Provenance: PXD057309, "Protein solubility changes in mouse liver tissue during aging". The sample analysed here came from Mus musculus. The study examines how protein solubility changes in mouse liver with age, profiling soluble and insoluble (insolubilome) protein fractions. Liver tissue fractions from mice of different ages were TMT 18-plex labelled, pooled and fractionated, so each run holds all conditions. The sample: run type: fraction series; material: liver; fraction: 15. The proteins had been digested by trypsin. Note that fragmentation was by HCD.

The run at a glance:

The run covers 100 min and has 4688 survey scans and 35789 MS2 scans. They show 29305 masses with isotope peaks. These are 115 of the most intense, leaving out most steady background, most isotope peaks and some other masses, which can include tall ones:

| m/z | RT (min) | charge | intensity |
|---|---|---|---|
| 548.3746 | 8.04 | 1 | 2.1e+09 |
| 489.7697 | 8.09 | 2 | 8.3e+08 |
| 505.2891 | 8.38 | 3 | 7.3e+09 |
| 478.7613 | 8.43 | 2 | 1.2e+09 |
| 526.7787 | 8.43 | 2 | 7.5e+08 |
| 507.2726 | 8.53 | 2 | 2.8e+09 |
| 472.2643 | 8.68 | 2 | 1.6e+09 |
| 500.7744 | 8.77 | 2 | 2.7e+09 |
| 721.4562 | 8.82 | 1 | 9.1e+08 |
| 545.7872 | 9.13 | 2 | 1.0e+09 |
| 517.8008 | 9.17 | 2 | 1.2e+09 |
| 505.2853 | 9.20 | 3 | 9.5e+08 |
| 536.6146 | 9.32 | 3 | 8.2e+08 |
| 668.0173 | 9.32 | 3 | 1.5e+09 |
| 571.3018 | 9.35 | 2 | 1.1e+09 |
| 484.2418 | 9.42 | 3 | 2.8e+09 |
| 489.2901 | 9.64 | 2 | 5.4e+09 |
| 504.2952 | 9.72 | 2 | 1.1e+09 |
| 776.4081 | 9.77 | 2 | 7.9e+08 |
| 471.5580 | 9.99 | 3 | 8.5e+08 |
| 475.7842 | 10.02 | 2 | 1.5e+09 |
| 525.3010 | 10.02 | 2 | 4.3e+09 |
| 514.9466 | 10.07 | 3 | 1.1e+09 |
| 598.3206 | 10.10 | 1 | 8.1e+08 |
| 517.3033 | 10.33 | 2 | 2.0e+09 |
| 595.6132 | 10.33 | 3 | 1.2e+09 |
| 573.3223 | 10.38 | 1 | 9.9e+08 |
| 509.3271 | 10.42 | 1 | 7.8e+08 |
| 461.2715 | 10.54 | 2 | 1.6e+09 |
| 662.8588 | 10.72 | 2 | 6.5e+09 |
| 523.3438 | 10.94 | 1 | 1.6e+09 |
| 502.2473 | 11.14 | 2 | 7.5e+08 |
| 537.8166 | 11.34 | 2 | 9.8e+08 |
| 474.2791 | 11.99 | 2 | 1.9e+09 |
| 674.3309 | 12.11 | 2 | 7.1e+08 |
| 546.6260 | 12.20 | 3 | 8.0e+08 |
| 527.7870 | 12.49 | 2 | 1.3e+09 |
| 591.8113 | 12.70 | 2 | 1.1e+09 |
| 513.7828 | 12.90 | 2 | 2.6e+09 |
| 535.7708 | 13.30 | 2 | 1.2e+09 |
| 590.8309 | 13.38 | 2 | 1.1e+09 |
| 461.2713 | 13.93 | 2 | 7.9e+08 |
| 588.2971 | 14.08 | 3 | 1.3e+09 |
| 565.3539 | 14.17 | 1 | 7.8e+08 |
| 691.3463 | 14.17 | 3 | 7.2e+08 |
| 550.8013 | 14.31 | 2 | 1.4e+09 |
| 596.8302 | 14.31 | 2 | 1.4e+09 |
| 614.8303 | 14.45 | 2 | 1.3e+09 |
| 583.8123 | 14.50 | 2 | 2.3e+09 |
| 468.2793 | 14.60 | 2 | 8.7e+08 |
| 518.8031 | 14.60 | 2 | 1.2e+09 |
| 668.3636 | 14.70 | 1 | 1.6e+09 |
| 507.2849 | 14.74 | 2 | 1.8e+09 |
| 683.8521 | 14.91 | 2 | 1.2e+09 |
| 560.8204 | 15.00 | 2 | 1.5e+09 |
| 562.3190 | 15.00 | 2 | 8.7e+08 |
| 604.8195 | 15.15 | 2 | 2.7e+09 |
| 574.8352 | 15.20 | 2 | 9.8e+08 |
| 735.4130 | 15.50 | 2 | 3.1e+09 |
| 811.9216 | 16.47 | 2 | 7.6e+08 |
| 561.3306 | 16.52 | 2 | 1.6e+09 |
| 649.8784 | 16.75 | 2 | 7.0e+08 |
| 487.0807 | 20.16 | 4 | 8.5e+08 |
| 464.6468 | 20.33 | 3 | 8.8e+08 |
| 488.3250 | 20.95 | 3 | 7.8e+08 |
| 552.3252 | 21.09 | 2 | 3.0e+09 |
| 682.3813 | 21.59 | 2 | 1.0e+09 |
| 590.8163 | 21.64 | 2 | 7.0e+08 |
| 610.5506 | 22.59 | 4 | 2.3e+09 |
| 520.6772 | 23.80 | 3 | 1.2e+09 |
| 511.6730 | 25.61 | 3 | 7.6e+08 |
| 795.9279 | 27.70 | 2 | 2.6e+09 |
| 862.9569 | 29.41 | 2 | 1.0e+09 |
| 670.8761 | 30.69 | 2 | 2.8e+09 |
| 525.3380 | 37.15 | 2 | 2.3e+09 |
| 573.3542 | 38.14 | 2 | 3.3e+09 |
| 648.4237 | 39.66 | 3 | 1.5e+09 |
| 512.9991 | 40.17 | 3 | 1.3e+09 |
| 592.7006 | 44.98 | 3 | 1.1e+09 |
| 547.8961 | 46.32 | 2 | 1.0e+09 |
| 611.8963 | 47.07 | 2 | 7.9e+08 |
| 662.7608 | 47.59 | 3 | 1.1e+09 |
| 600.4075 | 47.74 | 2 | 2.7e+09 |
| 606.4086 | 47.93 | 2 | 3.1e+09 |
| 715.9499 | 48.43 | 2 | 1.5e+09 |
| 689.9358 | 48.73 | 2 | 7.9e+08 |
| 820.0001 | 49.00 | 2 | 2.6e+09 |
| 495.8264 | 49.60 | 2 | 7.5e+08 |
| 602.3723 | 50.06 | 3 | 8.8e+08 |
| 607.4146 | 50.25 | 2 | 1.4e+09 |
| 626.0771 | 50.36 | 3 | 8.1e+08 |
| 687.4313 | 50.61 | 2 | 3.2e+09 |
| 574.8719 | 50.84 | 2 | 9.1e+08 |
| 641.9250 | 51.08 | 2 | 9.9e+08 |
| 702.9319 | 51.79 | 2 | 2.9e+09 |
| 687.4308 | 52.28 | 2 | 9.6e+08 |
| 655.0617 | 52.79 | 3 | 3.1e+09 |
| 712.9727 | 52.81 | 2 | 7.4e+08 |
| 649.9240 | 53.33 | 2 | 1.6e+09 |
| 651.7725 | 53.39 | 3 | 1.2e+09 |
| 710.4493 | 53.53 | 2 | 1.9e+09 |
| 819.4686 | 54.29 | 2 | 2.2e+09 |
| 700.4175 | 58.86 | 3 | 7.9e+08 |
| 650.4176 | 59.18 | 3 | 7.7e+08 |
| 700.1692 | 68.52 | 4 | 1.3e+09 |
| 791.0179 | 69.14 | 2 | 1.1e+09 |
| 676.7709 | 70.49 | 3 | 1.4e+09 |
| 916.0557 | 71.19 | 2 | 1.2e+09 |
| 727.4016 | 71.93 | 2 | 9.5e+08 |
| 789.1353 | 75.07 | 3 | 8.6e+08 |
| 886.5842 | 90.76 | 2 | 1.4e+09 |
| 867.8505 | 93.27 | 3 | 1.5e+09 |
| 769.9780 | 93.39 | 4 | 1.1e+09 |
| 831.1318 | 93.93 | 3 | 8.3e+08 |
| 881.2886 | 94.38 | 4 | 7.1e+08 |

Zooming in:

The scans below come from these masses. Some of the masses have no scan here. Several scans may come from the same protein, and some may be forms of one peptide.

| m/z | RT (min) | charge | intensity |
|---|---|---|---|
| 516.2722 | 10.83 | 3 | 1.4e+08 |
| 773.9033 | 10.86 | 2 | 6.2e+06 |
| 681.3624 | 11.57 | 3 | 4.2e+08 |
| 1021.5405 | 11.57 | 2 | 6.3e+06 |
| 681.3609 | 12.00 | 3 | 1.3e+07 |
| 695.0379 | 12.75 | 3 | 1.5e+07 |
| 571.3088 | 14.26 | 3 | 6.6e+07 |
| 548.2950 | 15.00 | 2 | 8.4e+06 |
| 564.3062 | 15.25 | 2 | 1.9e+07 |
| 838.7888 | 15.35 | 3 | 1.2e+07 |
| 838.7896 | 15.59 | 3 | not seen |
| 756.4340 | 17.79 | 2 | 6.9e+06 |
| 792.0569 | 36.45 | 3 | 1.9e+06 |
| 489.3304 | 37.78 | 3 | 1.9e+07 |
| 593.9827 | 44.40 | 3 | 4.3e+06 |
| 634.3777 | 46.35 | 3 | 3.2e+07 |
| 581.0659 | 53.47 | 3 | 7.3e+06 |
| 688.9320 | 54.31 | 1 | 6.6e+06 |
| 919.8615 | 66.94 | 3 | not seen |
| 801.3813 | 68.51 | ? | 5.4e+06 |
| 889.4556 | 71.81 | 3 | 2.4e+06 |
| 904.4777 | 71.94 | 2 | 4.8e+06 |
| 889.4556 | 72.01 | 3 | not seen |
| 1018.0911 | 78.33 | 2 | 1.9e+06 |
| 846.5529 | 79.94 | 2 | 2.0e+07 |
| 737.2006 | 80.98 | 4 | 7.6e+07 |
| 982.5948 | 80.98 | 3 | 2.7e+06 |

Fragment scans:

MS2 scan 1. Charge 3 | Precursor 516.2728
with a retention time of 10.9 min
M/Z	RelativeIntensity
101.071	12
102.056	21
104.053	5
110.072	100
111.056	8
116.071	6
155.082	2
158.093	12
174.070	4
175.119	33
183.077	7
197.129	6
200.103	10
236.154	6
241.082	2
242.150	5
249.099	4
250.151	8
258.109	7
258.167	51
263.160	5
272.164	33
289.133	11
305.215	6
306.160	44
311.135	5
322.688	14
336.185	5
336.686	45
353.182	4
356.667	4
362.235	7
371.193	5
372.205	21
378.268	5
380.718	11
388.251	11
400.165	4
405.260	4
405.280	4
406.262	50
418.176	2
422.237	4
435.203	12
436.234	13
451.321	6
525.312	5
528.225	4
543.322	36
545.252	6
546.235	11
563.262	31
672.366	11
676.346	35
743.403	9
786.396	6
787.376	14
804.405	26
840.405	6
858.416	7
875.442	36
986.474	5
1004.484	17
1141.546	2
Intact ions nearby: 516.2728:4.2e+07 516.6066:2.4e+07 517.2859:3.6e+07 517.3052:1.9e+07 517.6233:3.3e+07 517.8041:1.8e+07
Interpreted peaks: y1 at 175.12 | y2 at 306.16 | y3 at 435.20 | y4 at 563.26 | y5 at 676.35 | y6 at 804.41 | y7 at 875.44 | y8 at 1004.48 | y9 at 1141.55 | b1 at 406.26 | b2 at 543.32 | b2^2 at 272.16 | b3 at 672.37 | b3^2 at 336.69 | b4 at 743.40 | b4^2 at 372.21 | b5^2 at 436.23 | y1-NH3 at 158.09 | y2-NH3 at 289.13 | y3-NH3 at 418.18 | y4-H2O at 545.25 | y4-NH3 at 546.24 | y6-H2O at 786.40 | y6-NH3 at 787.38 | y7-NH3 at 858.42 | y8-H2O at 986.47 | b2-H2O at 525.31 | b2-H2O^2 at 263.16 | a1 at 378.27 | int(AQ) at 200.10 | int(QI) at 242.15 | int(QE) at 258.11 | int(IQE-H2O) at 353.18 | int(IQE) at 371.19 | imm(Q) at 101.07 | imm(E) at 102.06 | imm(M) at 104.05 | imm(H) at 110.07 | tag ion at 305.22
Peptide call: (tmtpro)-THEAQIQEMR, probability 99%
Source protein: Myosin-9 (Myh9, Q8VDD5)

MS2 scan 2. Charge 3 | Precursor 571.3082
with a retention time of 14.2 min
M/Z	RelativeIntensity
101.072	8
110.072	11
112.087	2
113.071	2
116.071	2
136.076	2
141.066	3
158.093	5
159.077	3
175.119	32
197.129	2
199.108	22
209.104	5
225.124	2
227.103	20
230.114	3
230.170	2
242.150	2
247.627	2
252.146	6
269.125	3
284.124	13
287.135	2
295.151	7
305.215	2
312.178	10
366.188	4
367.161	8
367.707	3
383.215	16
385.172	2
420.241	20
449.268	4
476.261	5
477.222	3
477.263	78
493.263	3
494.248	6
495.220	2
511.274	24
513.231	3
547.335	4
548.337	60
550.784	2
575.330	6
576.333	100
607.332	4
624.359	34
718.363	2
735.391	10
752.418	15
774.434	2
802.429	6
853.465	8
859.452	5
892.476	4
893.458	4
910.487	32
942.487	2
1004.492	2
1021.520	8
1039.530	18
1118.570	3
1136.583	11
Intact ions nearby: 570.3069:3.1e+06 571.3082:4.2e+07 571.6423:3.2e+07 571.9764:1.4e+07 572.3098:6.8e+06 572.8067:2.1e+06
Interpreted peaks: y1 at 175.12 | y2 at 312.18 | y3 at 383.22 | y4 at 511.27 | y5 at 624.36 | y6 at 752.42 | y7 at 853.47 | y8 at 910.49 | y9 at 1039.53 | y10 at 1136.58 | b1 at 420.24 | b2 at 477.26 | b3 at 576.33 | b5 at 802.43 | b6 at 859.45 | y1-NH3 at 158.09 | y2-NH3 at 295.15 | y3-NH3 at 366.19 | y4-H2O at 493.26 | y4-NH3 at 494.25 | y4-NH3^2 at 247.63 | y5-NH3 at 607.33 | y6-NH3 at 735.39 | y8-H2O at 892.48 | y8-NH3 at 893.46 | y9-H2O at 1021.52 | y10-H2O at 1118.57 | b7-H2O at 942.49 | a2 at 449.27 | a3 at 548.34 | a5 at 774.43 | int(GT-H2O) at 141.07 | int(GT) at 159.08 | int(VP) at 197.13 | int(PE-CO) at 199.11 | int(AH) at 209.10 | int(PE) at 227.10 | int(TQ) at 230.11 | int(QL) at 242.15 | int(GTQ-H2O) at 269.13 | int(PEG) at 284.12 | int(GTQ) at 287.14 | int(PEGT) at 385.17 | int(PEGTQ) at 513.23 | imm(Q) at 101.07 | imm(H) at 110.07 | imm(R-NH3) at 112.09 | tag ion at 305.22
Peptide call: (tmtpro)-DGVPEGTQLQAHR, probability 99%
Source protein: Y-box-binding protein 3 (Ybx3, Q9JKB3)

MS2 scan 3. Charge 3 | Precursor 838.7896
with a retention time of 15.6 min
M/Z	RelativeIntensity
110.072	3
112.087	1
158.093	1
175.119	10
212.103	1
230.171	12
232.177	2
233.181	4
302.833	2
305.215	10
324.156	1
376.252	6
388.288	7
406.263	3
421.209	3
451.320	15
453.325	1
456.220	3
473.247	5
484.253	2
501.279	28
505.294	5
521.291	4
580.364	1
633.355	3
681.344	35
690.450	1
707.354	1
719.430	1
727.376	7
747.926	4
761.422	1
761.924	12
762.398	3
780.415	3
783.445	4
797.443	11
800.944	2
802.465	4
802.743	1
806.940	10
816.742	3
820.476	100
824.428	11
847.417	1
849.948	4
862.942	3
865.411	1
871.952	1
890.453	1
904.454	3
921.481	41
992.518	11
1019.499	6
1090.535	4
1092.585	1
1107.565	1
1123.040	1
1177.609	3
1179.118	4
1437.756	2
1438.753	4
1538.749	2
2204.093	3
Interpreted peaks: y1 at 175.12 | y5 at 501.28 | y7 at 727.38 | y8 at 824.43 | y9 at 921.48 | y10 at 992.52 | b1 at 376.25 | b2 at 505.29 | b3 at 633.36 | b4 at 762.40 | b5 at 890.45 | b6 at 1019.50 | b7 at 1090.54 | b8^2 at 761.92 | b9^2 at 797.44 | y1-NH3 at 158.09 | y5-NH3 at 484.25 | y9-NH3 at 904.45 | int(PPE) at 324.16 | int(PPPE) at 421.21 | imm(R-NH3) at 112.09 | tag ion at 305.22
Peptide call: (tmtpro)-AEQEQEAK(tmtpro)APPPEPGATR, probability 99%
Source protein: Ran-binding protein 3 (Ranbp3, Q9CT10)

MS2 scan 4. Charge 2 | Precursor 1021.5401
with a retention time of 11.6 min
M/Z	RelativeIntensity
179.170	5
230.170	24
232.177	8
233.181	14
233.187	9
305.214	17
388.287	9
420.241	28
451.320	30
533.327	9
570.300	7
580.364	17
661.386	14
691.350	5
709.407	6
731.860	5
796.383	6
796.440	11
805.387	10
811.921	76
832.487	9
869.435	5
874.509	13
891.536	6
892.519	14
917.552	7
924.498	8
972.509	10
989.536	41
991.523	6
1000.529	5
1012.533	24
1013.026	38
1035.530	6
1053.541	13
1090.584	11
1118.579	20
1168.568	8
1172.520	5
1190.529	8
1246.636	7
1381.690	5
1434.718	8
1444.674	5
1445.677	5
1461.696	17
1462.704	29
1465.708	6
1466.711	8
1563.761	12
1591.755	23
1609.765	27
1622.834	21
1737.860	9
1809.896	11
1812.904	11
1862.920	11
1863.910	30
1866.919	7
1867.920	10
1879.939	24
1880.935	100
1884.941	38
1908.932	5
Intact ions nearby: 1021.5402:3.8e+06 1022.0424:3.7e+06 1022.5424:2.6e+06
Interpreted peaks: y1 at 451.32 | y2 at 580.36 | y3 at 709.41 | y4 at 796.44 | y5 at 924.50 | y6 at 1053.54 | y7 at 1168.57 | y9 at 1381.69 | y9^2 at 691.35 | y11 at 1622.83 | y11^2 at 811.92 | b1 at 420.24 | b2 at 533.33 | b3 at 661.39 | b5 at 874.51 | b6 at 989.54 | b7 at 1118.58 | b8 at 1246.64 | b10 at 1462.70 | b10^2 at 731.86 | b11 at 1591.76 | b11^2 at 796.38 | y6-H2O at 1035.53 | b6-NH3 at 972.51 | b10-NH3 at 1445.68 | a7 at 1090.58 | a10 at 1434.72 | a11 at 1563.76 | p-H2O^2 at 1012.53 | p-NH3^2 at 1013.03 | tag ion at 305.21
Peptide call: (tmtpro)-DLQGRDEQSEEK(tmtpro), probability 99%
Source protein: Myosin-9 (Myh9, Q8VDD5)

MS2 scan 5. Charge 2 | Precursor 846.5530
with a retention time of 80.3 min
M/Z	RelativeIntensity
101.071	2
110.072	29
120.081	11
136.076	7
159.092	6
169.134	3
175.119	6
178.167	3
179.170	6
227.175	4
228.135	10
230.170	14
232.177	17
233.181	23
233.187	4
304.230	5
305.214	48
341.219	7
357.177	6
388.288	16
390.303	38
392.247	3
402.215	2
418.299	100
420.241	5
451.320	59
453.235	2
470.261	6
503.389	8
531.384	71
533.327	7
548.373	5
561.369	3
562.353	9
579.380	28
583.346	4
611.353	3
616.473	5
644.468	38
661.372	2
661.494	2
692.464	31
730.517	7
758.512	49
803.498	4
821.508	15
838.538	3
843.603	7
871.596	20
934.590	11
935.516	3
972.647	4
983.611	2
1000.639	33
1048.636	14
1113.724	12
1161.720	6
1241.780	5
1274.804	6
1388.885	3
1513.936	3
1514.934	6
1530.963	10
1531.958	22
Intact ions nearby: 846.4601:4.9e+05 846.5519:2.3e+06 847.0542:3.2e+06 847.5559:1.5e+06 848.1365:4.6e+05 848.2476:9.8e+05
Interpreted peaks: y1 at 451.32 | y2 at 579.38 | y3 at 692.46 | y4 at 821.51 | y5 at 934.59 | y6 at 1048.64 | y7 at 1161.72 | y8 at 1274.80 | b1 at 418.30 | b2 at 531.38 | b3 at 644.47 | b4 at 758.51 | b5 at 871.60 | b6 at 1000.64 | b7 at 1113.72 | b8 at 1241.78 | y2-H2O at 561.37 | y2-NH3 at 562.35 | y4-H2O at 803.50 | b6-NH3 at 983.61 | a1 at 390.30 | a2 at 503.39 | a3 at 616.47 | a4 at 730.52 | a5 at 843.60 | a6 at 972.65 | int(LL) at 227.18 | int(LN) at 228.14 | int(LLN) at 341.22 | int(NLE) at 357.18 | int(LNLE) at 470.26 | imm(Q) at 101.07 | tag ion at 305.21
Peptide call: (tmtpro)-LLLNLELQK(tmtpro), probability 99%
Source protein: Spectrin beta chain (Sptbn2, Q68FG2)

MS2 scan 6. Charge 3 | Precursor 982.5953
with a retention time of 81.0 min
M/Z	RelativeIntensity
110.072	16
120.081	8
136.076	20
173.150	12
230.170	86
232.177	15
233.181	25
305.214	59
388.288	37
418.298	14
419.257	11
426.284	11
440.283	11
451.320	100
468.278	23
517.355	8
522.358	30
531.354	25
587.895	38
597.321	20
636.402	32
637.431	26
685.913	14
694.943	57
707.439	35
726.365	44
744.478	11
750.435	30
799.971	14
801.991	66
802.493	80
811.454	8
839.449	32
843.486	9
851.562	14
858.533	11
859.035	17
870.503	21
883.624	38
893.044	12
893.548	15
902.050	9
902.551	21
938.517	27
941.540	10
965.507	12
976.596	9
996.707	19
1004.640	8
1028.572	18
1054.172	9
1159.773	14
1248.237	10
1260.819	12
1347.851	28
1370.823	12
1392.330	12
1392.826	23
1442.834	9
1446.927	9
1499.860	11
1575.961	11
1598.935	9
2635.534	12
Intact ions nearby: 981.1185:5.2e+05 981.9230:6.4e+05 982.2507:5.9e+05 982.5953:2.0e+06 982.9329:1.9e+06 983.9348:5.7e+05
Interpreted peaks: y1 at 451.32 | y2 at 883.62 | y3 at 996.71 | y4 at 1159.77 | y5 at 1260.82 | y6 at 1347.85 | y7 at 1446.93 | y8 at 1575.96 | y9^2 at 1004.64 | y10^2 at 1054.17 | b1 at 468.28 | b2 at 597.32 | b3 at 726.37 | b4 at 839.45 | b5 at 938.52 | b6 at 1370.82 | b6^2 at 685.91 | b7 at 1499.86 | b7^2 at 750.44 | b8 at 1598.94 | b8^2 at 799.97 | b9^2 at 843.49 | b13^2 at 1248.24 | a1 at 440.28 | a4 at 811.45 | p-H2O^3 at 976.60 | imm(Y) at 136.08 | tag ion at 305.21
Peptide call: (tmtpro)-YEEIVK(tmtpro)EVSTYIK(tmtpro)K(tmtpro), probability 99%
Source protein: Elongation factor 1-alpha 1 (Eef1a1, P10126)

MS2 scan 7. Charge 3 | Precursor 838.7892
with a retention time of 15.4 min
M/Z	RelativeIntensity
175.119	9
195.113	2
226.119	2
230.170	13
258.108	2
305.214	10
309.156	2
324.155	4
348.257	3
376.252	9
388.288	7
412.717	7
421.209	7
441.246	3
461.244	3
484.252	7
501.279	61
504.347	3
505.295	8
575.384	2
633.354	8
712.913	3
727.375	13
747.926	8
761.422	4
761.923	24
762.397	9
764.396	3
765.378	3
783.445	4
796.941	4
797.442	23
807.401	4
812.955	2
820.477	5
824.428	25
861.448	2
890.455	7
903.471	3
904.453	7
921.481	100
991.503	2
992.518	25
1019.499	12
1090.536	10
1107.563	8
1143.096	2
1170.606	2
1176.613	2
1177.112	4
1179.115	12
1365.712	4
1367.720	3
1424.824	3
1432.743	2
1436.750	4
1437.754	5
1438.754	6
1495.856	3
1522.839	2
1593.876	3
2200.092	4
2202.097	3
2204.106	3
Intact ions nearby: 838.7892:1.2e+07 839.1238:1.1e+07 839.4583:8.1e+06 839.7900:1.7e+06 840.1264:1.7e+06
The same precursor as scan 3 and at about the same time. Recurring here: that scan's b8^2, b9^2, y1, y5, y7, y8, y9 and y10.
Interpreted peaks: y1 at 175.12 | y5 at 501.28 | y7 at 727.38 | y8 at 824.43 | y8^2 at 412.72 | y9 at 921.48 | y9^2 at 461.24 | y10 at 992.52 | y11 at 1424.82 | y11^2 at 712.91 | y12 at 1495.86 | y13^2 at 812.96 | b1 at 376.25 | b2 at 505.30 | b3 at 633.35 | b4 at 762.40 | b5 at 890.46 | b6 at 1019.50 | b7 at 1090.54 | b8 at 1522.84 | b8^2 at 761.92 | b9 at 1593.88 | b9^2 at 797.44 | y5-NH3 at 484.25 | y8-NH3 at 807.40 | y9-H2O at 903.47 | y9-NH3 at 904.45 | a1 at 348.26 | a6 at 991.50 | int(PP) at 195.11 | int(PGA) at 226.12 | int(EQ) at 258.11 | int(PPE) at 324.16 | int(PPPE) at 421.21 | int(AK(tmtpro)) at 504.35 | int(AK(tmtpro)A) at 575.38 | tag ion at 305.21
Peptide call: (tmtpro)-AEQEQEAK(tmtpro)APPPEPGATR, probability 99%
Source protein: Ran-binding protein 3 (Ranbp3, Q9CT10)

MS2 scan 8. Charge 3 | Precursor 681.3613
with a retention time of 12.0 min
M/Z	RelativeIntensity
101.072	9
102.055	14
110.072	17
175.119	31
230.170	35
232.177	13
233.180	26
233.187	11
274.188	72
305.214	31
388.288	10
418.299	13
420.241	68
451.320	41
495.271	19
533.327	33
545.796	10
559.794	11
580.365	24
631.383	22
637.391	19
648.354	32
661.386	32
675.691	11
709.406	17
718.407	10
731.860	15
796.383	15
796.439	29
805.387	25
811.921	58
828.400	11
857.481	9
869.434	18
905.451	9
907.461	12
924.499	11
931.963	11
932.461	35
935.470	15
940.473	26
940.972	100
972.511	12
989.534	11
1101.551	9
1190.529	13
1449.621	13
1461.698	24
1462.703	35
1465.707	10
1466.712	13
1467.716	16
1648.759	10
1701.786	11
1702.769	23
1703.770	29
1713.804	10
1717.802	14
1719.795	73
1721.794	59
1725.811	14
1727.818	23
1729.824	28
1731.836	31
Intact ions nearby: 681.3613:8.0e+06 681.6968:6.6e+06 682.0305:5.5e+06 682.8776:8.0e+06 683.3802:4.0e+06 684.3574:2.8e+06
The same neutral mass as scan 4, at another charge and at about the same time. Recurring here: scan 4's b10^2, b11^2, y1, y2, y3, y4, y5 and y11^2.
Interpreted peaks: y1 at 451.32 | y2 at 580.37 | y3 at 709.41 | y4 at 796.44 | y5 at 924.50 | y11^2 at 811.92 | b1 at 420.24 | b2 at 533.33 | b3 at 661.39 | b4 at 718.41 | b6 at 989.53 | b6^2 at 495.27 | b7^2 at 559.79 | b10 at 1462.70 | b10^2 at 731.86 | b11^2 at 796.38 | b5-NH3 at 857.48 | b6-NH3 at 972.51 | b7-NH3 at 1101.55 | p-NH3^3 at 675.69 | imm(Q) at 101.07 | imm(E) at 102.06 | tag ion at 305.21
Peptide call: (tmtpro)-DLQGRDEQSEEK(tmtpro), probability 99%
Source protein: Myosin-9 (Myh9, Q8VDD5)

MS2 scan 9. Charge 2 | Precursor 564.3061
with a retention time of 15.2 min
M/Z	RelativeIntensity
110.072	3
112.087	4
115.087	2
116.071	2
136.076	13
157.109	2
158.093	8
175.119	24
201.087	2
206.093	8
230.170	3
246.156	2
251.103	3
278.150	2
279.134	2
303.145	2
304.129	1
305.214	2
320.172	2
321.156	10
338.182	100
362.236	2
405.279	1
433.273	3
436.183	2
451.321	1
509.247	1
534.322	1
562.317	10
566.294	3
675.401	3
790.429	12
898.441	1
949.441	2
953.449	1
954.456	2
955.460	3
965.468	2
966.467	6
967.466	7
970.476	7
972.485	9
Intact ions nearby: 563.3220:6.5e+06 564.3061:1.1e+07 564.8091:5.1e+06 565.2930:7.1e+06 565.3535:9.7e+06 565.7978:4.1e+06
Interpreted peaks: y1 at 175.12 | y2 at 338.18 | y4 at 566.29 | b1 at 362.24 | b2 at 433.27 | b3 at 562.32 | b4 at 675.40 | b5 at 790.43 | y1-H2O at 157.11 | y1-NH3 at 158.09 | y2-H2O at 320.17 | y2-NH3 at 321.16 | y3-NH3 at 436.18 | a2 at 405.28 | a3 at 534.32 | int(AE) at 201.09 | imm(R-NH3) at 112.09 | imm(Y) at 136.08 | tag ion at 305.21
Peptide call: (tmtpro)-GAELDYR, probability 99%
Source protein: Tubulin-specific chaperone E (Tbce, Q8CIV8)

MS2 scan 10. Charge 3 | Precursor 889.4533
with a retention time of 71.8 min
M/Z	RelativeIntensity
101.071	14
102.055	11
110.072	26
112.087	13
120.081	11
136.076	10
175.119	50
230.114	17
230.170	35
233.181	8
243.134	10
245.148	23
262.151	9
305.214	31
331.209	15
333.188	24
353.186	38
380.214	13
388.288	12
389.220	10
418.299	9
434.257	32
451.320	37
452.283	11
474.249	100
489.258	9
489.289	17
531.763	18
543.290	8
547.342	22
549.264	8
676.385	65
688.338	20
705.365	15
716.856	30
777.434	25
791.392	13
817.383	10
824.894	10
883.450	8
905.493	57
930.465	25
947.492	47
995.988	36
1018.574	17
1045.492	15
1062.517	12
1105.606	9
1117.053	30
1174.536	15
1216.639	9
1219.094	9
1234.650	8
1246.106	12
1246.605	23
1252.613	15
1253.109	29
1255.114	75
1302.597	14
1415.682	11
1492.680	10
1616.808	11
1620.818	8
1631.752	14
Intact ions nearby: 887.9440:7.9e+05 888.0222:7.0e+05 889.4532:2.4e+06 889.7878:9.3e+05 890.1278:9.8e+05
Interpreted peaks: y1 at 175.12 | y2 at 262.15 | y3 at 333.19 | y4 at 489.29 | y4^2 at 245.15 | y6 at 705.37 | y6^2 at 353.19 | y8 at 947.49 | y8^2 at 474.25 | y9 at 1062.52 | y9^2 at 531.76 | y12^2 at 716.86 | y14^2 at 824.89 | y17^2 at 995.99 | y19^2 at 1117.05 | b1 at 434.26 | b2 at 547.34 | b3 at 676.39 | b4 at 777.43 | b5 at 905.49 | b6 at 1018.57 | b7 at 1105.61 | b8 at 1234.65 | y6-NH3 at 688.34 | y7-NH3 at 817.38 | y8-NH3 at 930.47 | y9-NH3 at 1045.49 | y10-NH3 at 1174.54 | y11-NH3 at 1302.60 | y12-NH3 at 1415.68 | y14-NH3 at 1631.75 | b8-H2O at 1216.64 | p-H2O^3 at 883.45 | int(TQ) at 230.11 | int(LE) at 243.13 | imm(Q) at 101.07 | imm(E) at 102.06 | imm(R-NH3) at 112.09 | tag ion at 305.21
Peptide call: (tmtpro)-ELETQISELQEDLESERASR, probability 99%
Source protein: Myosin-9 (Myh9, Q8VDD5)

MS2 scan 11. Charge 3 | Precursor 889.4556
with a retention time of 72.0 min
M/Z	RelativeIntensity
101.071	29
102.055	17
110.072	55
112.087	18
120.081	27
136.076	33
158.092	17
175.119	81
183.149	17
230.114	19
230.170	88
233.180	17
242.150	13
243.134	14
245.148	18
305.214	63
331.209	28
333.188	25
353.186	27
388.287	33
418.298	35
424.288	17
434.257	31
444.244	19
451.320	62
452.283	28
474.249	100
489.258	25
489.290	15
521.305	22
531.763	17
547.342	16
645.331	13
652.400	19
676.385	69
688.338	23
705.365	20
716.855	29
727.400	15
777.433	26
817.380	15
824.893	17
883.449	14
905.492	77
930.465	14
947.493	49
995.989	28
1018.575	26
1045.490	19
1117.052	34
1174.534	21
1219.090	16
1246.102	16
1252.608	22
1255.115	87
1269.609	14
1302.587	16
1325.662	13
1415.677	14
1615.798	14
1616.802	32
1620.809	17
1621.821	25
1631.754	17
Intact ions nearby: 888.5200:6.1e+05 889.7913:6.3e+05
The same precursor as scan 10 and at about the same time. The peaks in common include that scan's y6^2, y8, y8^2, y9^2, y12^2, y14^2, y17^2 and y19^2.
Interpreted peaks: y1 at 175.12 | y3 at 333.19 | y4 at 489.29 | y4^2 at 245.15 | y6 at 705.37 | y6^2 at 353.19 | y8 at 947.49 | y8^2 at 474.25 | y9^2 at 531.76 | y12^2 at 716.86 | y14^2 at 824.89 | y17^2 at 995.99 | y19^2 at 1117.05 | b1 at 434.26 | b2 at 547.34 | b3 at 676.39 | b4 at 777.43 | b5 at 905.49 | b6 at 1018.58 | y1-NH3 at 158.09 | y6-NH3 at 688.34 | y7-NH3 at 817.38 | y8-NH3 at 930.47 | y9-NH3 at 1045.49 | y10-NH3 at 1174.53 | y11-NH3 at 1302.59 | y12-NH3 at 1415.68 | y14-NH3 at 1631.75 | p-H2O^3 at 883.45 | int(TQ) at 230.11 | int(QI) at 242.15 | int(LE) at 243.13 | imm(Q) at 101.07 | imm(E) at 102.06 | imm(R-NH3) at 112.09 | tag ion at 305.21
Peptide call: (tmtpro)-ELETQISELQEDLESERASR, probability 99%
Source protein: Myosin-9 (Myh9, Q8VDD5)

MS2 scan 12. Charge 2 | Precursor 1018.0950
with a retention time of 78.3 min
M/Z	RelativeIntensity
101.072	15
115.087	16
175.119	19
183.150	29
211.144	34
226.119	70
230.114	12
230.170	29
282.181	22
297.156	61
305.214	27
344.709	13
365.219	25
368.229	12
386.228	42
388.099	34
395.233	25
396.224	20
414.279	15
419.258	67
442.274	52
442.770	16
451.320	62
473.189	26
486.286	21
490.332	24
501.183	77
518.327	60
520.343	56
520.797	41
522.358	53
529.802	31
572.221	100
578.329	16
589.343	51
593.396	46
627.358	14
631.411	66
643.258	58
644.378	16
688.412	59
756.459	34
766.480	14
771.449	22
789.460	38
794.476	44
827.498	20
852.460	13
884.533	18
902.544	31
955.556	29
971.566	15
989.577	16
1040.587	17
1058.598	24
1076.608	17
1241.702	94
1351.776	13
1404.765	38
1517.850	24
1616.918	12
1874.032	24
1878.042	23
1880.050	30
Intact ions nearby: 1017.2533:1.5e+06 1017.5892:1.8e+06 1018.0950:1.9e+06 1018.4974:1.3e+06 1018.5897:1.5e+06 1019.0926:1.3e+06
Interpreted peaks: y1 at 175.12 | y6 at 627.36 | y11 at 1241.70 | y12 at 1404.77 | y13 at 1517.85 | y14 at 1616.92 | b1 at 419.26 | b2 at 518.33 | b3 at 631.41 | b4 at 794.48 | a2 at 490.33 | a4 at 766.48 | int(GPQL) at 396.22 | imm(Q) at 101.07 | tag ion at 305.21
Peptide call: (tmtpro)-NVLYPLYQLGGPQLR, probability 90%
Source protein: Large ribosomal subunit protein uL23m (Mrpl23, O35972)

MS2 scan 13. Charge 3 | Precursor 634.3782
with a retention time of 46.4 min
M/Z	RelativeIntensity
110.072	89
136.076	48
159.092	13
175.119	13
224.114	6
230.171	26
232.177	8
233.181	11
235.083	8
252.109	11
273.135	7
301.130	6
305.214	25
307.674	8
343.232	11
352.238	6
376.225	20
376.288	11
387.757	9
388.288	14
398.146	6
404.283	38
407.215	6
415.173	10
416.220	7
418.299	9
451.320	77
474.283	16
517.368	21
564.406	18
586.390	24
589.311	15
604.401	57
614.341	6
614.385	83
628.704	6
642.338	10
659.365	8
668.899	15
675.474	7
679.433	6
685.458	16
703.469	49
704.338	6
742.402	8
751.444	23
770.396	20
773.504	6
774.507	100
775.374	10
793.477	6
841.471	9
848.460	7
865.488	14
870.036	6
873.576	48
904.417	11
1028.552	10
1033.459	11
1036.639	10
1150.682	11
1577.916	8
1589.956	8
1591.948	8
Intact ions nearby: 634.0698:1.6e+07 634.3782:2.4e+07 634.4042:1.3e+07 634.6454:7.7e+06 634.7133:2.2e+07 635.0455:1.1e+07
Interpreted peaks: y1 at 451.32 | y2 at 614.39 | y3 at 751.44 | y3^2 at 376.23 | y4 at 865.49 | y5 at 1028.55 | b1 at 404.28 | b2 at 517.37 | b3 at 604.40 | b4 at 703.47 | b5 at 774.51 | b6 at 873.58 | b7 at 1036.64 | b8 at 1150.68 | y4-NH3 at 848.46 | b3-H2O at 586.39 | b4-H2O at 685.46 | a1 at 376.29 | a4 at 675.47 | p-NH3^3 at 628.70 | int(NH-CO) at 224.11 | int(NH) at 252.11 | int(HY-CO) at 273.14 | int(HY) at 301.13 | int(YNH) at 415.17 | imm(H) at 110.07 | imm(Y) at 136.08 | tag ion at 305.21
Peptide call: (tmtpro)-VLSVAVYNHYK(tmtpro), probability 99%
Source protein: ATP-dependent clpX-like chaperone, mitochondrial (Clpx, Q9JHS4)

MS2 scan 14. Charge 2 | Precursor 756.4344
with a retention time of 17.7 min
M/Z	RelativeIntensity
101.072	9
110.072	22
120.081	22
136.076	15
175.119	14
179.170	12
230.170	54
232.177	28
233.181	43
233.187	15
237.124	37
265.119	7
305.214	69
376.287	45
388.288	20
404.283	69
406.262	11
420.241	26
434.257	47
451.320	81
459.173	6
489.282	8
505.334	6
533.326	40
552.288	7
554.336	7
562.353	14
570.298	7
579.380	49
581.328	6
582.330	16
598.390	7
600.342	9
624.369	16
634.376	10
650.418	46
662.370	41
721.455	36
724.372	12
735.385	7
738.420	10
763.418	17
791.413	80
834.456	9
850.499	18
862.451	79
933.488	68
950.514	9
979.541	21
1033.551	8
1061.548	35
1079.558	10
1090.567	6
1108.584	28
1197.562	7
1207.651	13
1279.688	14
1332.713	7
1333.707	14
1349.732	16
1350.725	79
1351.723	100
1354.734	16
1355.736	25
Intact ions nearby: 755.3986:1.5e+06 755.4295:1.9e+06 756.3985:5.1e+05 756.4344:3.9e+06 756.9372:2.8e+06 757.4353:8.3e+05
Interpreted peaks: y1 at 451.32 | y2 at 579.38 | y3 at 650.42 | y4 at 721.46 | y5 at 850.50 | y6 at 979.54 | y7 at 1108.58 | b1 at 404.28 | b2 at 533.33 | b3 at 662.37 | b4 at 791.41 | b5 at 862.45 | b6 at 933.49 | b7 at 1061.55 | y2-NH3 at 562.35 | y7-H2O at 1090.57 | a1 at 376.29 | a2 at 505.33 | a3 at 634.38 | a4 at 763.42 | a5 at 834.46 | a7 at 1033.55 | int(EEEA) at 459.17 | imm(Q) at 101.07 | tag ion at 305.21
Peptide call: (tmtpro)-VEEEAAQK(tmtpro), probability 99%
Source protein: Myosin-9 (Myh9, Q8VDD5)

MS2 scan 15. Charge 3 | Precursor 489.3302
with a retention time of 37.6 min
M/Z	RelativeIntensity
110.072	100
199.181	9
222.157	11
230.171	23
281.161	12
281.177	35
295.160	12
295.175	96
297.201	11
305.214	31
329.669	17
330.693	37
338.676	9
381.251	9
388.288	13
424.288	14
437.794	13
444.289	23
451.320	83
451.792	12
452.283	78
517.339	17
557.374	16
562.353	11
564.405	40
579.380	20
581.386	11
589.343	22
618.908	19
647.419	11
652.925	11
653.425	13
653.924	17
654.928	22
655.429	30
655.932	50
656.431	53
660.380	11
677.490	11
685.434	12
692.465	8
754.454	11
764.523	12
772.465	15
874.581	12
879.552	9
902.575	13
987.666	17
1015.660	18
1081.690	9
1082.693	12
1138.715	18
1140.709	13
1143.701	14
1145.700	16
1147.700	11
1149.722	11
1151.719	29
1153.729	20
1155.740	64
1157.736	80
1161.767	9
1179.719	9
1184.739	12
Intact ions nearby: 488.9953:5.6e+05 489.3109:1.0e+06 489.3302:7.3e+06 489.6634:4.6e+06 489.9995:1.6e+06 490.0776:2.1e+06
Interpreted peaks: y1 at 451.32 | y2 at 564.41 | y3 at 677.49 | y4 at 764.52 | b5 at 902.58 | b5^2 at 451.79 | b6 at 1015.66 | b2-NH3 at 557.37 | b3-NH3 at 685.43 | b4-NH3 at 772.47 | a5 at 874.58 | a6 at 987.67 | tag ion at 305.21
Peptide call: (tmtpro)-RLQSIIK(tmtpro), probability 60%; alternatively (tmtpro)-RLQSLLK(tmtpro), probability 30%; alternatively (tmtpro)-RLQSLIK(tmtpro), probability 5%
Source protein: Reticulocalbin-2 (Rcn2, Q8BP92) (or a close relative)

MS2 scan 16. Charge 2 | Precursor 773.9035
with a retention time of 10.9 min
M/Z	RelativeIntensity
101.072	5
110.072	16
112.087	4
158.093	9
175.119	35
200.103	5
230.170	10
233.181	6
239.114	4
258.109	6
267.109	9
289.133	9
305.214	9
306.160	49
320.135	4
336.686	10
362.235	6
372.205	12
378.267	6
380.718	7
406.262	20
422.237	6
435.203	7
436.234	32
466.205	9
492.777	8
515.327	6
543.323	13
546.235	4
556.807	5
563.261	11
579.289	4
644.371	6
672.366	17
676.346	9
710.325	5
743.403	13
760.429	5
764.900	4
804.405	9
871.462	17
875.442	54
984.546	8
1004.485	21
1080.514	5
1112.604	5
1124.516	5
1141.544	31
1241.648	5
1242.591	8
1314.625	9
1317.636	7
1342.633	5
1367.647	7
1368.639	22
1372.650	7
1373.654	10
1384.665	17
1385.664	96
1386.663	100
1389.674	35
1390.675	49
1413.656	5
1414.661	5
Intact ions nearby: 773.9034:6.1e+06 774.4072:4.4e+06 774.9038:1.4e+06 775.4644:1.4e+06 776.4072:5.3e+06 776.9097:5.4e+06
Same neutral mass as scan 1, in a different charge state and at about the same time. Recurring here: that scan's y2, y3, y4, y5, y6, y7, y8 and y9.
Interpreted peaks: y1 at 175.12 | y2 at 306.16 | y3 at 435.20 | y4 at 563.26 | y5 at 676.35 | y6 at 804.41 | y7 at 875.44 | y8 at 1004.49 | y9 at 1141.54 | b1 at 406.26 | b2 at 543.32 | b3 at 672.37 | b4 at 743.40 | b5 at 871.46 | b5^2 at 436.23 | b6 at 984.55 | b6^2 at 492.78 | b7 at 1112.60 | b7^2 at 556.81 | b8 at 1241.65 | y1-NH3 at 158.09 | y2-NH3 at 289.13 | y4-NH3 at 546.24 | y9-NH3 at 1124.52 | a1 at 378.27 | a2 at 515.33 | a3 at 644.37 | p-H2O^2 at 764.90 | int(AQ) at 200.10 | int(HE-CO) at 239.11 | int(QE) at 258.11 | int(HE) at 267.11 | int(HEAQ) at 466.21 | imm(Q) at 101.07 | imm(H) at 110.07 | imm(R-NH3) at 112.09 | tag ion at 305.21
Peptide call: (tmtpro)-THEAQIQEMR, probability 99%
Source protein: Myosin-9 (Myh9, Q8VDD5)

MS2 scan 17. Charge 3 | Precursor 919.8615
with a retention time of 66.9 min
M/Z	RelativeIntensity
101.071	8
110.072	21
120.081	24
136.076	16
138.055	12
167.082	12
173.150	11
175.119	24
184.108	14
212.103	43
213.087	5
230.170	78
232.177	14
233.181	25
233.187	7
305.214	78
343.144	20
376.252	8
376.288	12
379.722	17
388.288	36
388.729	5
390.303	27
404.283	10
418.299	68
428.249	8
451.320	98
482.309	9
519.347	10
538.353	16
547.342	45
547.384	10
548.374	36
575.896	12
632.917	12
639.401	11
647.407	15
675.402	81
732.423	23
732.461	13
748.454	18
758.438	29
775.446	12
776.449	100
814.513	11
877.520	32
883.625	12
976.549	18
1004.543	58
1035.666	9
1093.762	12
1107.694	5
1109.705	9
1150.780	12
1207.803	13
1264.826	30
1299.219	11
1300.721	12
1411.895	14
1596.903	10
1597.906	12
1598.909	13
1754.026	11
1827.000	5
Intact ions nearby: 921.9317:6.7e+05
Interpreted peaks: y1 at 451.32 | y2 at 883.63 | y4 at 1093.76 | y4^2 at 547.38 | y5 at 1150.78 | y5^2 at 575.90 | y6 at 1207.80 | y7 at 1264.83 | y7^2 at 632.92 | y8 at 1411.90 | y11 at 1754.03 | y11^2 at 877.52 | b1 at 418.30 | b2 at 547.34 | b3 at 675.40 | b4 at 776.45 | b6 at 1004.54 | b4-H2O at 758.44 | a1 at 390.30 | a2 at 519.35 | a3 at 647.41 | a4 at 748.45 | a6 at 976.55 | int(PN-CO) at 184.11 | int(PN) at 212.10 | int(MPN) at 343.14 | imm(Q) at 101.07 | imm(F) at 120.08 | tag ion at 305.21
Peptide call: (tmtpro)-LEQTPMPNMFGGGPLK(tmtpro)K(tmtpro), probability 99%
Source protein: N-fatty-acyl-amino acid synthase/hydrolase PM20D1 (Pm20d1, Q8C165)

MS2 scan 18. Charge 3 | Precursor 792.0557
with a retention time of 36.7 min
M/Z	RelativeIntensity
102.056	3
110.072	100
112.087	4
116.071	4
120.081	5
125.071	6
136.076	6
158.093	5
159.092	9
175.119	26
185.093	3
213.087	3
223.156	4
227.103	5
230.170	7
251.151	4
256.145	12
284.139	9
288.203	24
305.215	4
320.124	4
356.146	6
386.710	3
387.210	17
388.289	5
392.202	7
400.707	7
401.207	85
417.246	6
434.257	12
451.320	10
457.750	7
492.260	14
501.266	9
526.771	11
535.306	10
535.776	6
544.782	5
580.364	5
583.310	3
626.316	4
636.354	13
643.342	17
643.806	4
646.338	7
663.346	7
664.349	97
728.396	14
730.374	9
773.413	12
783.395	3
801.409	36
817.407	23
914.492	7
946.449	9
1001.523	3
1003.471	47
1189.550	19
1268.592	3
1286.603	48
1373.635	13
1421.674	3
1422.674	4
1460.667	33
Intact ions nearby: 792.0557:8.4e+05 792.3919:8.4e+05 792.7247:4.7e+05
Interpreted peaks: y1 at 175.12 | y2 at 288.20 | y3 at 417.25 | y5 at 643.34 | y6 at 730.37 | y7 at 817.41 | y8 at 946.45 | y9 at 1003.47 | y10 at 1189.55 | y11 at 1286.60 | y11^2 at 643.81 | y12 at 1373.64 | y13 at 1460.67 | b1 at 434.26 | b2 at 535.31 | b3 at 664.35 | b4 at 801.41 | b4^2 at 401.21 | b5 at 914.49 | b5^2 at 457.75 | b6 at 1001.52 | b6^2 at 501.27 | b7^2 at 544.78 | y1-NH3 at 158.09 | y5-NH3 at 626.32 | y11-H2O at 1268.59 | b3-H2O at 646.34 | b4-H2O at 783.40 | b4-H2O^2 at 392.20 | b6-H2O^2 at 492.26 | b7-H2O^2 at 535.78 | a3 at 636.35 | a4 at 773.41 | int(SP) at 185.09 | int(HI-CO) at 223.16 | int(PE) at 227.10 | int(HI) at 251.15 | int(PW-CO) at 256.15 | int(PW) at 284.14 | int(PEE) at 356.15 | imm(E) at 102.06 | imm(H) at 110.07 | imm(R-NH3) at 112.09 | imm(W) at 159.09 | tag ion at 305.22
Peptide call: (tmtpro)-ETEHISSPWGESSPEELR, probability 99%
Source protein: GATOR2 complex protein WDR59 (Wdr59, Q8C0M0)

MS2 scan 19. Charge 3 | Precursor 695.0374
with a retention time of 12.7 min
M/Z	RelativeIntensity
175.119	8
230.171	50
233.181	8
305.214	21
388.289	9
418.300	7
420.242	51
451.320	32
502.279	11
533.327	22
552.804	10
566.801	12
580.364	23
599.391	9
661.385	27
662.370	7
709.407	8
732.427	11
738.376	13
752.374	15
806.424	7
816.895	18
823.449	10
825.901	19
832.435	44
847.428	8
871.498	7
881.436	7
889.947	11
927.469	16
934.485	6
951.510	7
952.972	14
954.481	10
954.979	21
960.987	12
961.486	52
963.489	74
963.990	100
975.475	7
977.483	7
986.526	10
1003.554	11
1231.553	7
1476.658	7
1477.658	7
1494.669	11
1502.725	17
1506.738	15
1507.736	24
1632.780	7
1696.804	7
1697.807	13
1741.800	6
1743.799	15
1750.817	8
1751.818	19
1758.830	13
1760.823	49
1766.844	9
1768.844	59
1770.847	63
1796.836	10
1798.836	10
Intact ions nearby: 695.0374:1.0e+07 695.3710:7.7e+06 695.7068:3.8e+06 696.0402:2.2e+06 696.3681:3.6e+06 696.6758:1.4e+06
Interpreted peaks: y1 at 451.32 | y2 at 580.36 | y3 at 709.41 | y4 at 823.45 | y5 at 951.51 | y11^2 at 832.44 | b1 at 420.24 | b2 at 533.33 | b3 at 661.39 | b4 at 732.43 | b6 at 1003.55 | b6^2 at 502.28 | b7^2 at 566.80 | b10^2 at 752.37 | b11 at 1632.78 | b11^2 at 816.90 | y4-NH3 at 806.42 | y5-NH3 at 934.49 | b5-NH3 at 871.50 | b6-NH3 at 986.53 | tag ion at 305.21
Peptide call: (tmtpro)-DLQARDEQNEEK(tmtpro), probability 99%
Source protein: a variant or close relative of Myosin-9 (Myh9, Q8VDD5)

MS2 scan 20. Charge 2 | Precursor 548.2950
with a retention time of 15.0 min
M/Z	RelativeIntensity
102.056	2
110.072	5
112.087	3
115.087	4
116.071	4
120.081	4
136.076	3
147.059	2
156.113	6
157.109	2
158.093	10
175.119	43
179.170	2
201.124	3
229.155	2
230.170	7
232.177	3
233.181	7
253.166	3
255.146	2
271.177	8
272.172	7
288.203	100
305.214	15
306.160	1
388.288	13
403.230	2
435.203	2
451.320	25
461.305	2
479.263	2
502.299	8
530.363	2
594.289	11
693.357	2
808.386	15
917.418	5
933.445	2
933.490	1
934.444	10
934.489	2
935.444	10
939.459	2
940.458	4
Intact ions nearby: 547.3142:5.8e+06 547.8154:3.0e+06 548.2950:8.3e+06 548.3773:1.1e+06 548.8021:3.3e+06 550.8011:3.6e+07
Interpreted peaks: no ion series assigned
Peptide call: no peptide assigned

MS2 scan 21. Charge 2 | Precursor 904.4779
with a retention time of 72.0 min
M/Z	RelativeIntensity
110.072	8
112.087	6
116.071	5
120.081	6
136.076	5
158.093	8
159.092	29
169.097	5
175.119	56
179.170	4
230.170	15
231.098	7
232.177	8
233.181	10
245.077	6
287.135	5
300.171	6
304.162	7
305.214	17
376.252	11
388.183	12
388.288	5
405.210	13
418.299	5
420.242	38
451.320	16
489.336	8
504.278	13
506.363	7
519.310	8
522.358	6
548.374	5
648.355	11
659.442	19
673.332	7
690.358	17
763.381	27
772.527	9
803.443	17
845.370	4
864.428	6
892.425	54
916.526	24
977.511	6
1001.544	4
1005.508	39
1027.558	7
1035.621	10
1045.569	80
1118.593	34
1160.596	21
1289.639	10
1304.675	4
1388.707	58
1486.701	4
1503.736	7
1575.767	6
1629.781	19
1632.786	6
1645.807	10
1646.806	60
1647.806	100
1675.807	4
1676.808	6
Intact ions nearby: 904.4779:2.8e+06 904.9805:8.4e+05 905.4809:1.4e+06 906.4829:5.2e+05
Interpreted peaks: y1 at 175.12 | y2 at 304.16 | y3 at 405.21 | y4 at 504.28 | y5 at 690.36 | y6 at 803.44 | y7 at 916.53 | y8 at 1045.57 | y9 at 1160.60 | y10 at 1289.64 | y11 at 1388.71 | b1 at 420.24 | b2 at 519.31 | b3 at 648.36 | b4 at 763.38 | b5 at 892.43 | b6 at 1005.51 | b7 at 1118.59 | b8 at 1304.68 | y1-NH3 at 158.09 | y2-NH3 at 287.14 | y3-NH3 at 388.18 | y5-NH3 at 673.33 | y8-H2O at 1027.56 | a5 at 864.43 | a6 at 977.51 | int(TE) at 231.10 | int(ED) at 245.08 | int(LW) at 300.17 | imm(R-NH3) at 112.09 | imm(W) at 159.09 | tag ion at 305.21
Peptide call: (tmtpro)-DVEDEILWVTER, probability 99%
Source protein: Spectrin beta chain (Sptbn2, Q68FG2)

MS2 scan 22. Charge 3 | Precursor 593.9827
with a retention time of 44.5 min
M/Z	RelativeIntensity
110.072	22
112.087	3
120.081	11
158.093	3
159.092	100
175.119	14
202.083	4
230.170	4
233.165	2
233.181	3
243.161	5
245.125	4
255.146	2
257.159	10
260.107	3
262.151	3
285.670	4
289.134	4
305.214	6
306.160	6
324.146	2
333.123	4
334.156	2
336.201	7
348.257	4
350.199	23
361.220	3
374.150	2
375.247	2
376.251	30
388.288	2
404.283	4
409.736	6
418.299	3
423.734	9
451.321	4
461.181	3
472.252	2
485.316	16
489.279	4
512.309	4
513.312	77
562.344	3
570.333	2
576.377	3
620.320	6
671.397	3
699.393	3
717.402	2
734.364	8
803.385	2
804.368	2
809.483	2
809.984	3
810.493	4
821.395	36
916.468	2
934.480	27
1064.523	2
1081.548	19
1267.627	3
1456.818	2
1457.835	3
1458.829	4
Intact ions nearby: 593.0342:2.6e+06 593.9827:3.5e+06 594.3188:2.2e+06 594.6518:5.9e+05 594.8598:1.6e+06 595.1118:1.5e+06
Interpreted peaks: y1 at 175.12 | y2 at 262.15 | y3 at 361.22 | y4 at 489.28 | y5 at 620.32 | y6 at 734.36 | y7 at 821.40 | y8 at 934.48 | y9 at 1081.55 | y10 at 1267.63 | b1 at 376.25 | b2 at 513.31 | b2^2 at 257.16 | b3 at 699.39 | b3^2 at 350.20 | b4^2 at 423.73 | y1-NH3 at 158.09 | y2-NH3 at 245.13 | y4-NH3 at 472.25 | y7-H2O at 803.39 | y7-NH3 at 804.37 | y8-H2O at 916.47 | y9-NH3 at 1064.52 | a1 at 348.26 | a2 at 485.32 | a3 at 671.40 | int(SN) at 202.08 | int(MQ) at 260.11 | int(WF-CO) at 306.16 | int(HW) at 324.15 | int(SNM) at 333.12 | int(WF) at 334.16 | int(NMQ) at 374.15 | int(SNMQ) at 461.18 | imm(H) at 110.07 | imm(R-NH3) at 112.09 | imm(F) at 120.08 | imm(W) at 159.09 | tag ion at 305.21
Peptide call: (tmtpro)-AHWFISNMQVSR, probability 99%
Source protein: Tapasin-related protein (Tapbpl, Q8VD31)

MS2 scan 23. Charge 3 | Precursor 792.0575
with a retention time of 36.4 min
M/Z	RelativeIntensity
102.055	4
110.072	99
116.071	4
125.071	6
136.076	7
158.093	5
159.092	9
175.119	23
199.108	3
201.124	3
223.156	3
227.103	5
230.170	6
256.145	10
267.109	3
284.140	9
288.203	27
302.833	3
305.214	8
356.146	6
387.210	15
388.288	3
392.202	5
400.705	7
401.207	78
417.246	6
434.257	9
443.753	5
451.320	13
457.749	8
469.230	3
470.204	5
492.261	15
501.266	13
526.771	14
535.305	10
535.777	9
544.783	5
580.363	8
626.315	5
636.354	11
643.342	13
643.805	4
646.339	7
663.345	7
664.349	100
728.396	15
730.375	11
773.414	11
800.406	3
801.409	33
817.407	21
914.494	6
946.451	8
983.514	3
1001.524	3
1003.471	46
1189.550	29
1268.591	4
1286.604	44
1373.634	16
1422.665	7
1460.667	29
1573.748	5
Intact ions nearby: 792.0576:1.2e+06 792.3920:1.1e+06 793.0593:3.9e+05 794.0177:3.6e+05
The same precursor as scan 18 and at about the same time. The peaks in common include scan 18's y7, y8, y9, y10, y11, y11^2, y12 and y13.
Interpreted peaks: y1 at 175.12 | y2 at 288.20 | y3 at 417.25 | y5 at 643.34 | y6 at 730.38 | y7 at 817.41 | y8 at 946.45 | y9 at 1003.47 | y10 at 1189.55 | y11 at 1286.60 | y11^2 at 643.81 | y12 at 1373.63 | y13 at 1460.67 | y14 at 1573.75 | b1 at 434.26 | b2 at 535.31 | b3 at 664.35 | b4 at 801.41 | b4^2 at 401.21 | b5 at 914.49 | b5^2 at 457.75 | b6 at 1001.52 | b6^2 at 501.27 | b7^2 at 544.78 | y1-NH3 at 158.09 | y5-NH3 at 626.32 | y11-H2O at 1268.59 | b3-H2O at 646.34 | b4-H2O^2 at 392.20 | b6-H2O at 983.51 | b6-H2O^2 at 492.26 | b7-H2O^2 at 535.78 | a3 at 636.35 | a4 at 773.41 | int(PE-CO) at 199.11 | int(IS) at 201.12 | int(PE) at 227.10 | int(PW-CO) at 256.15 | int(EH) at 267.11 | int(PW) at 284.14 | int(PEE) at 356.15 | int(PEEL) at 469.23 | int(PWGE) at 470.20 | imm(E) at 102.06 | imm(H) at 110.07 | imm(W) at 159.09 | tag ion at 305.21
Peptide call: (tmtpro)-ETEHISSPWGESSPEELR, probability 99%
Source protein: GATOR2 complex protein WDR59 (Wdr59, Q8C0M0)

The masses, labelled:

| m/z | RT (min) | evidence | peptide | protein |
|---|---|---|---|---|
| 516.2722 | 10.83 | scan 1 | (tmtpro)-THEAQIQEMR | Myh9 |
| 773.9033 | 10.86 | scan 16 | (tmtpro)-THEAQIQEMR | Myh9 |
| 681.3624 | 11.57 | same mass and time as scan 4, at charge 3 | (tmtpro)-DLQGRDEQSEEK(tmtpro) | Myh9 |
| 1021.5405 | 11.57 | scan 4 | (tmtpro)-DLQGRDEQSEEK(tmtpro) | Myh9 |
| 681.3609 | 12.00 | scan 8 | (tmtpro)-DLQGRDEQSEEK(tmtpro) | Myh9 |
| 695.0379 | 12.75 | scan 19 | (tmtpro)-DLQARDEQNEEK(tmtpro) | a variant or close relative of Myh9 |
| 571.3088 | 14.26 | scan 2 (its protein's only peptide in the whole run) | (tmtpro)-DGVPEGTQLQAHR | Ybx3 (rests on one peptide) |
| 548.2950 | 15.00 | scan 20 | unknown | - |
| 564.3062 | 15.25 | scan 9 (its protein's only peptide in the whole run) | (tmtpro)-GAELDYR | Tbce (rests on one peptide) |
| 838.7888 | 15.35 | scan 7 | (tmtpro)-AEQEQEAK(tmtpro)APPPEPGATR | Ranbp3 |
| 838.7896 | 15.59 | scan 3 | (tmtpro)-AEQEQEAK(tmtpro)APPPEPGATR | Ranbp3 |
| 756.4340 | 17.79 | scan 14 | (tmtpro)-VEEEAAQK(tmtpro) | Myh9 |
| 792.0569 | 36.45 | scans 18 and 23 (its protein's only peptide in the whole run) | (tmtpro)-ETEHISSPWGESSPEELR | Wdr59 (rests on one peptide) |
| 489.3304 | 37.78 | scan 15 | (tmtpro)-RLQSIIK(tmtpro) (I or L uncertain) | Rcn2 (or a close relative) |
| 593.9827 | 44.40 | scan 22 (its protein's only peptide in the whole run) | (tmtpro)-AHWFISNMQVSR | Tapbpl (rests on one peptide) |
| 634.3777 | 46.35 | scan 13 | (tmtpro)-VLSVAVYNHYK(tmtpro) | Clpx |
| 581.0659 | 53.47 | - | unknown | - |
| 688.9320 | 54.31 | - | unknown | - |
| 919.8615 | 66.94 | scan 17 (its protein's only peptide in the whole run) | (tmtpro)-LEQTPMPNMFGGGPLK(tmtpro)K(tmtpro) | Pm20d1 (rests on one peptide) |
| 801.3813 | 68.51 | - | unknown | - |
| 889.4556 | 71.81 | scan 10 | (tmtpro)-ELETQISELQEDLESERASR | Myh9 |
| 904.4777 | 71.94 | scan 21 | (tmtpro)-DVEDEILWVTER | Sptbn2 |
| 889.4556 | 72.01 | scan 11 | (tmtpro)-ELETQISELQEDLESERASR | Myh9 |
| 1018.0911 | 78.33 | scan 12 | (tmtpro)-NVLYPLYQLGGPQLR | Mrpl23 |
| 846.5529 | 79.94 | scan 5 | (tmtpro)-LLLNLELQK(tmtpro) | Sptbn2 |
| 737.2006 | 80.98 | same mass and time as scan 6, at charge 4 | (tmtpro)-YEEIVK(tmtpro)EVSTYIK(tmtpro)K(tmtpro) | Eef1a1 |
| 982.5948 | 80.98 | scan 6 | (tmtpro)-YEEIVK(tmtpro)EVSTYIK(tmtpro)K(tmtpro) | Eef1a1 |

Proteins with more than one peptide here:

- Scans 1, 4, 8, 10, 11, 14, 16 and 19: 5 peptides of Myosin-9 (Myh9, Q8VDD5) or of its close relatives.
- Scans 5 and 21: 2 peptides of Spectrin beta chain (Sptbn2, Q68FG2). These scans cover residues 527-535 and 1496-1507 of its 2388 residues.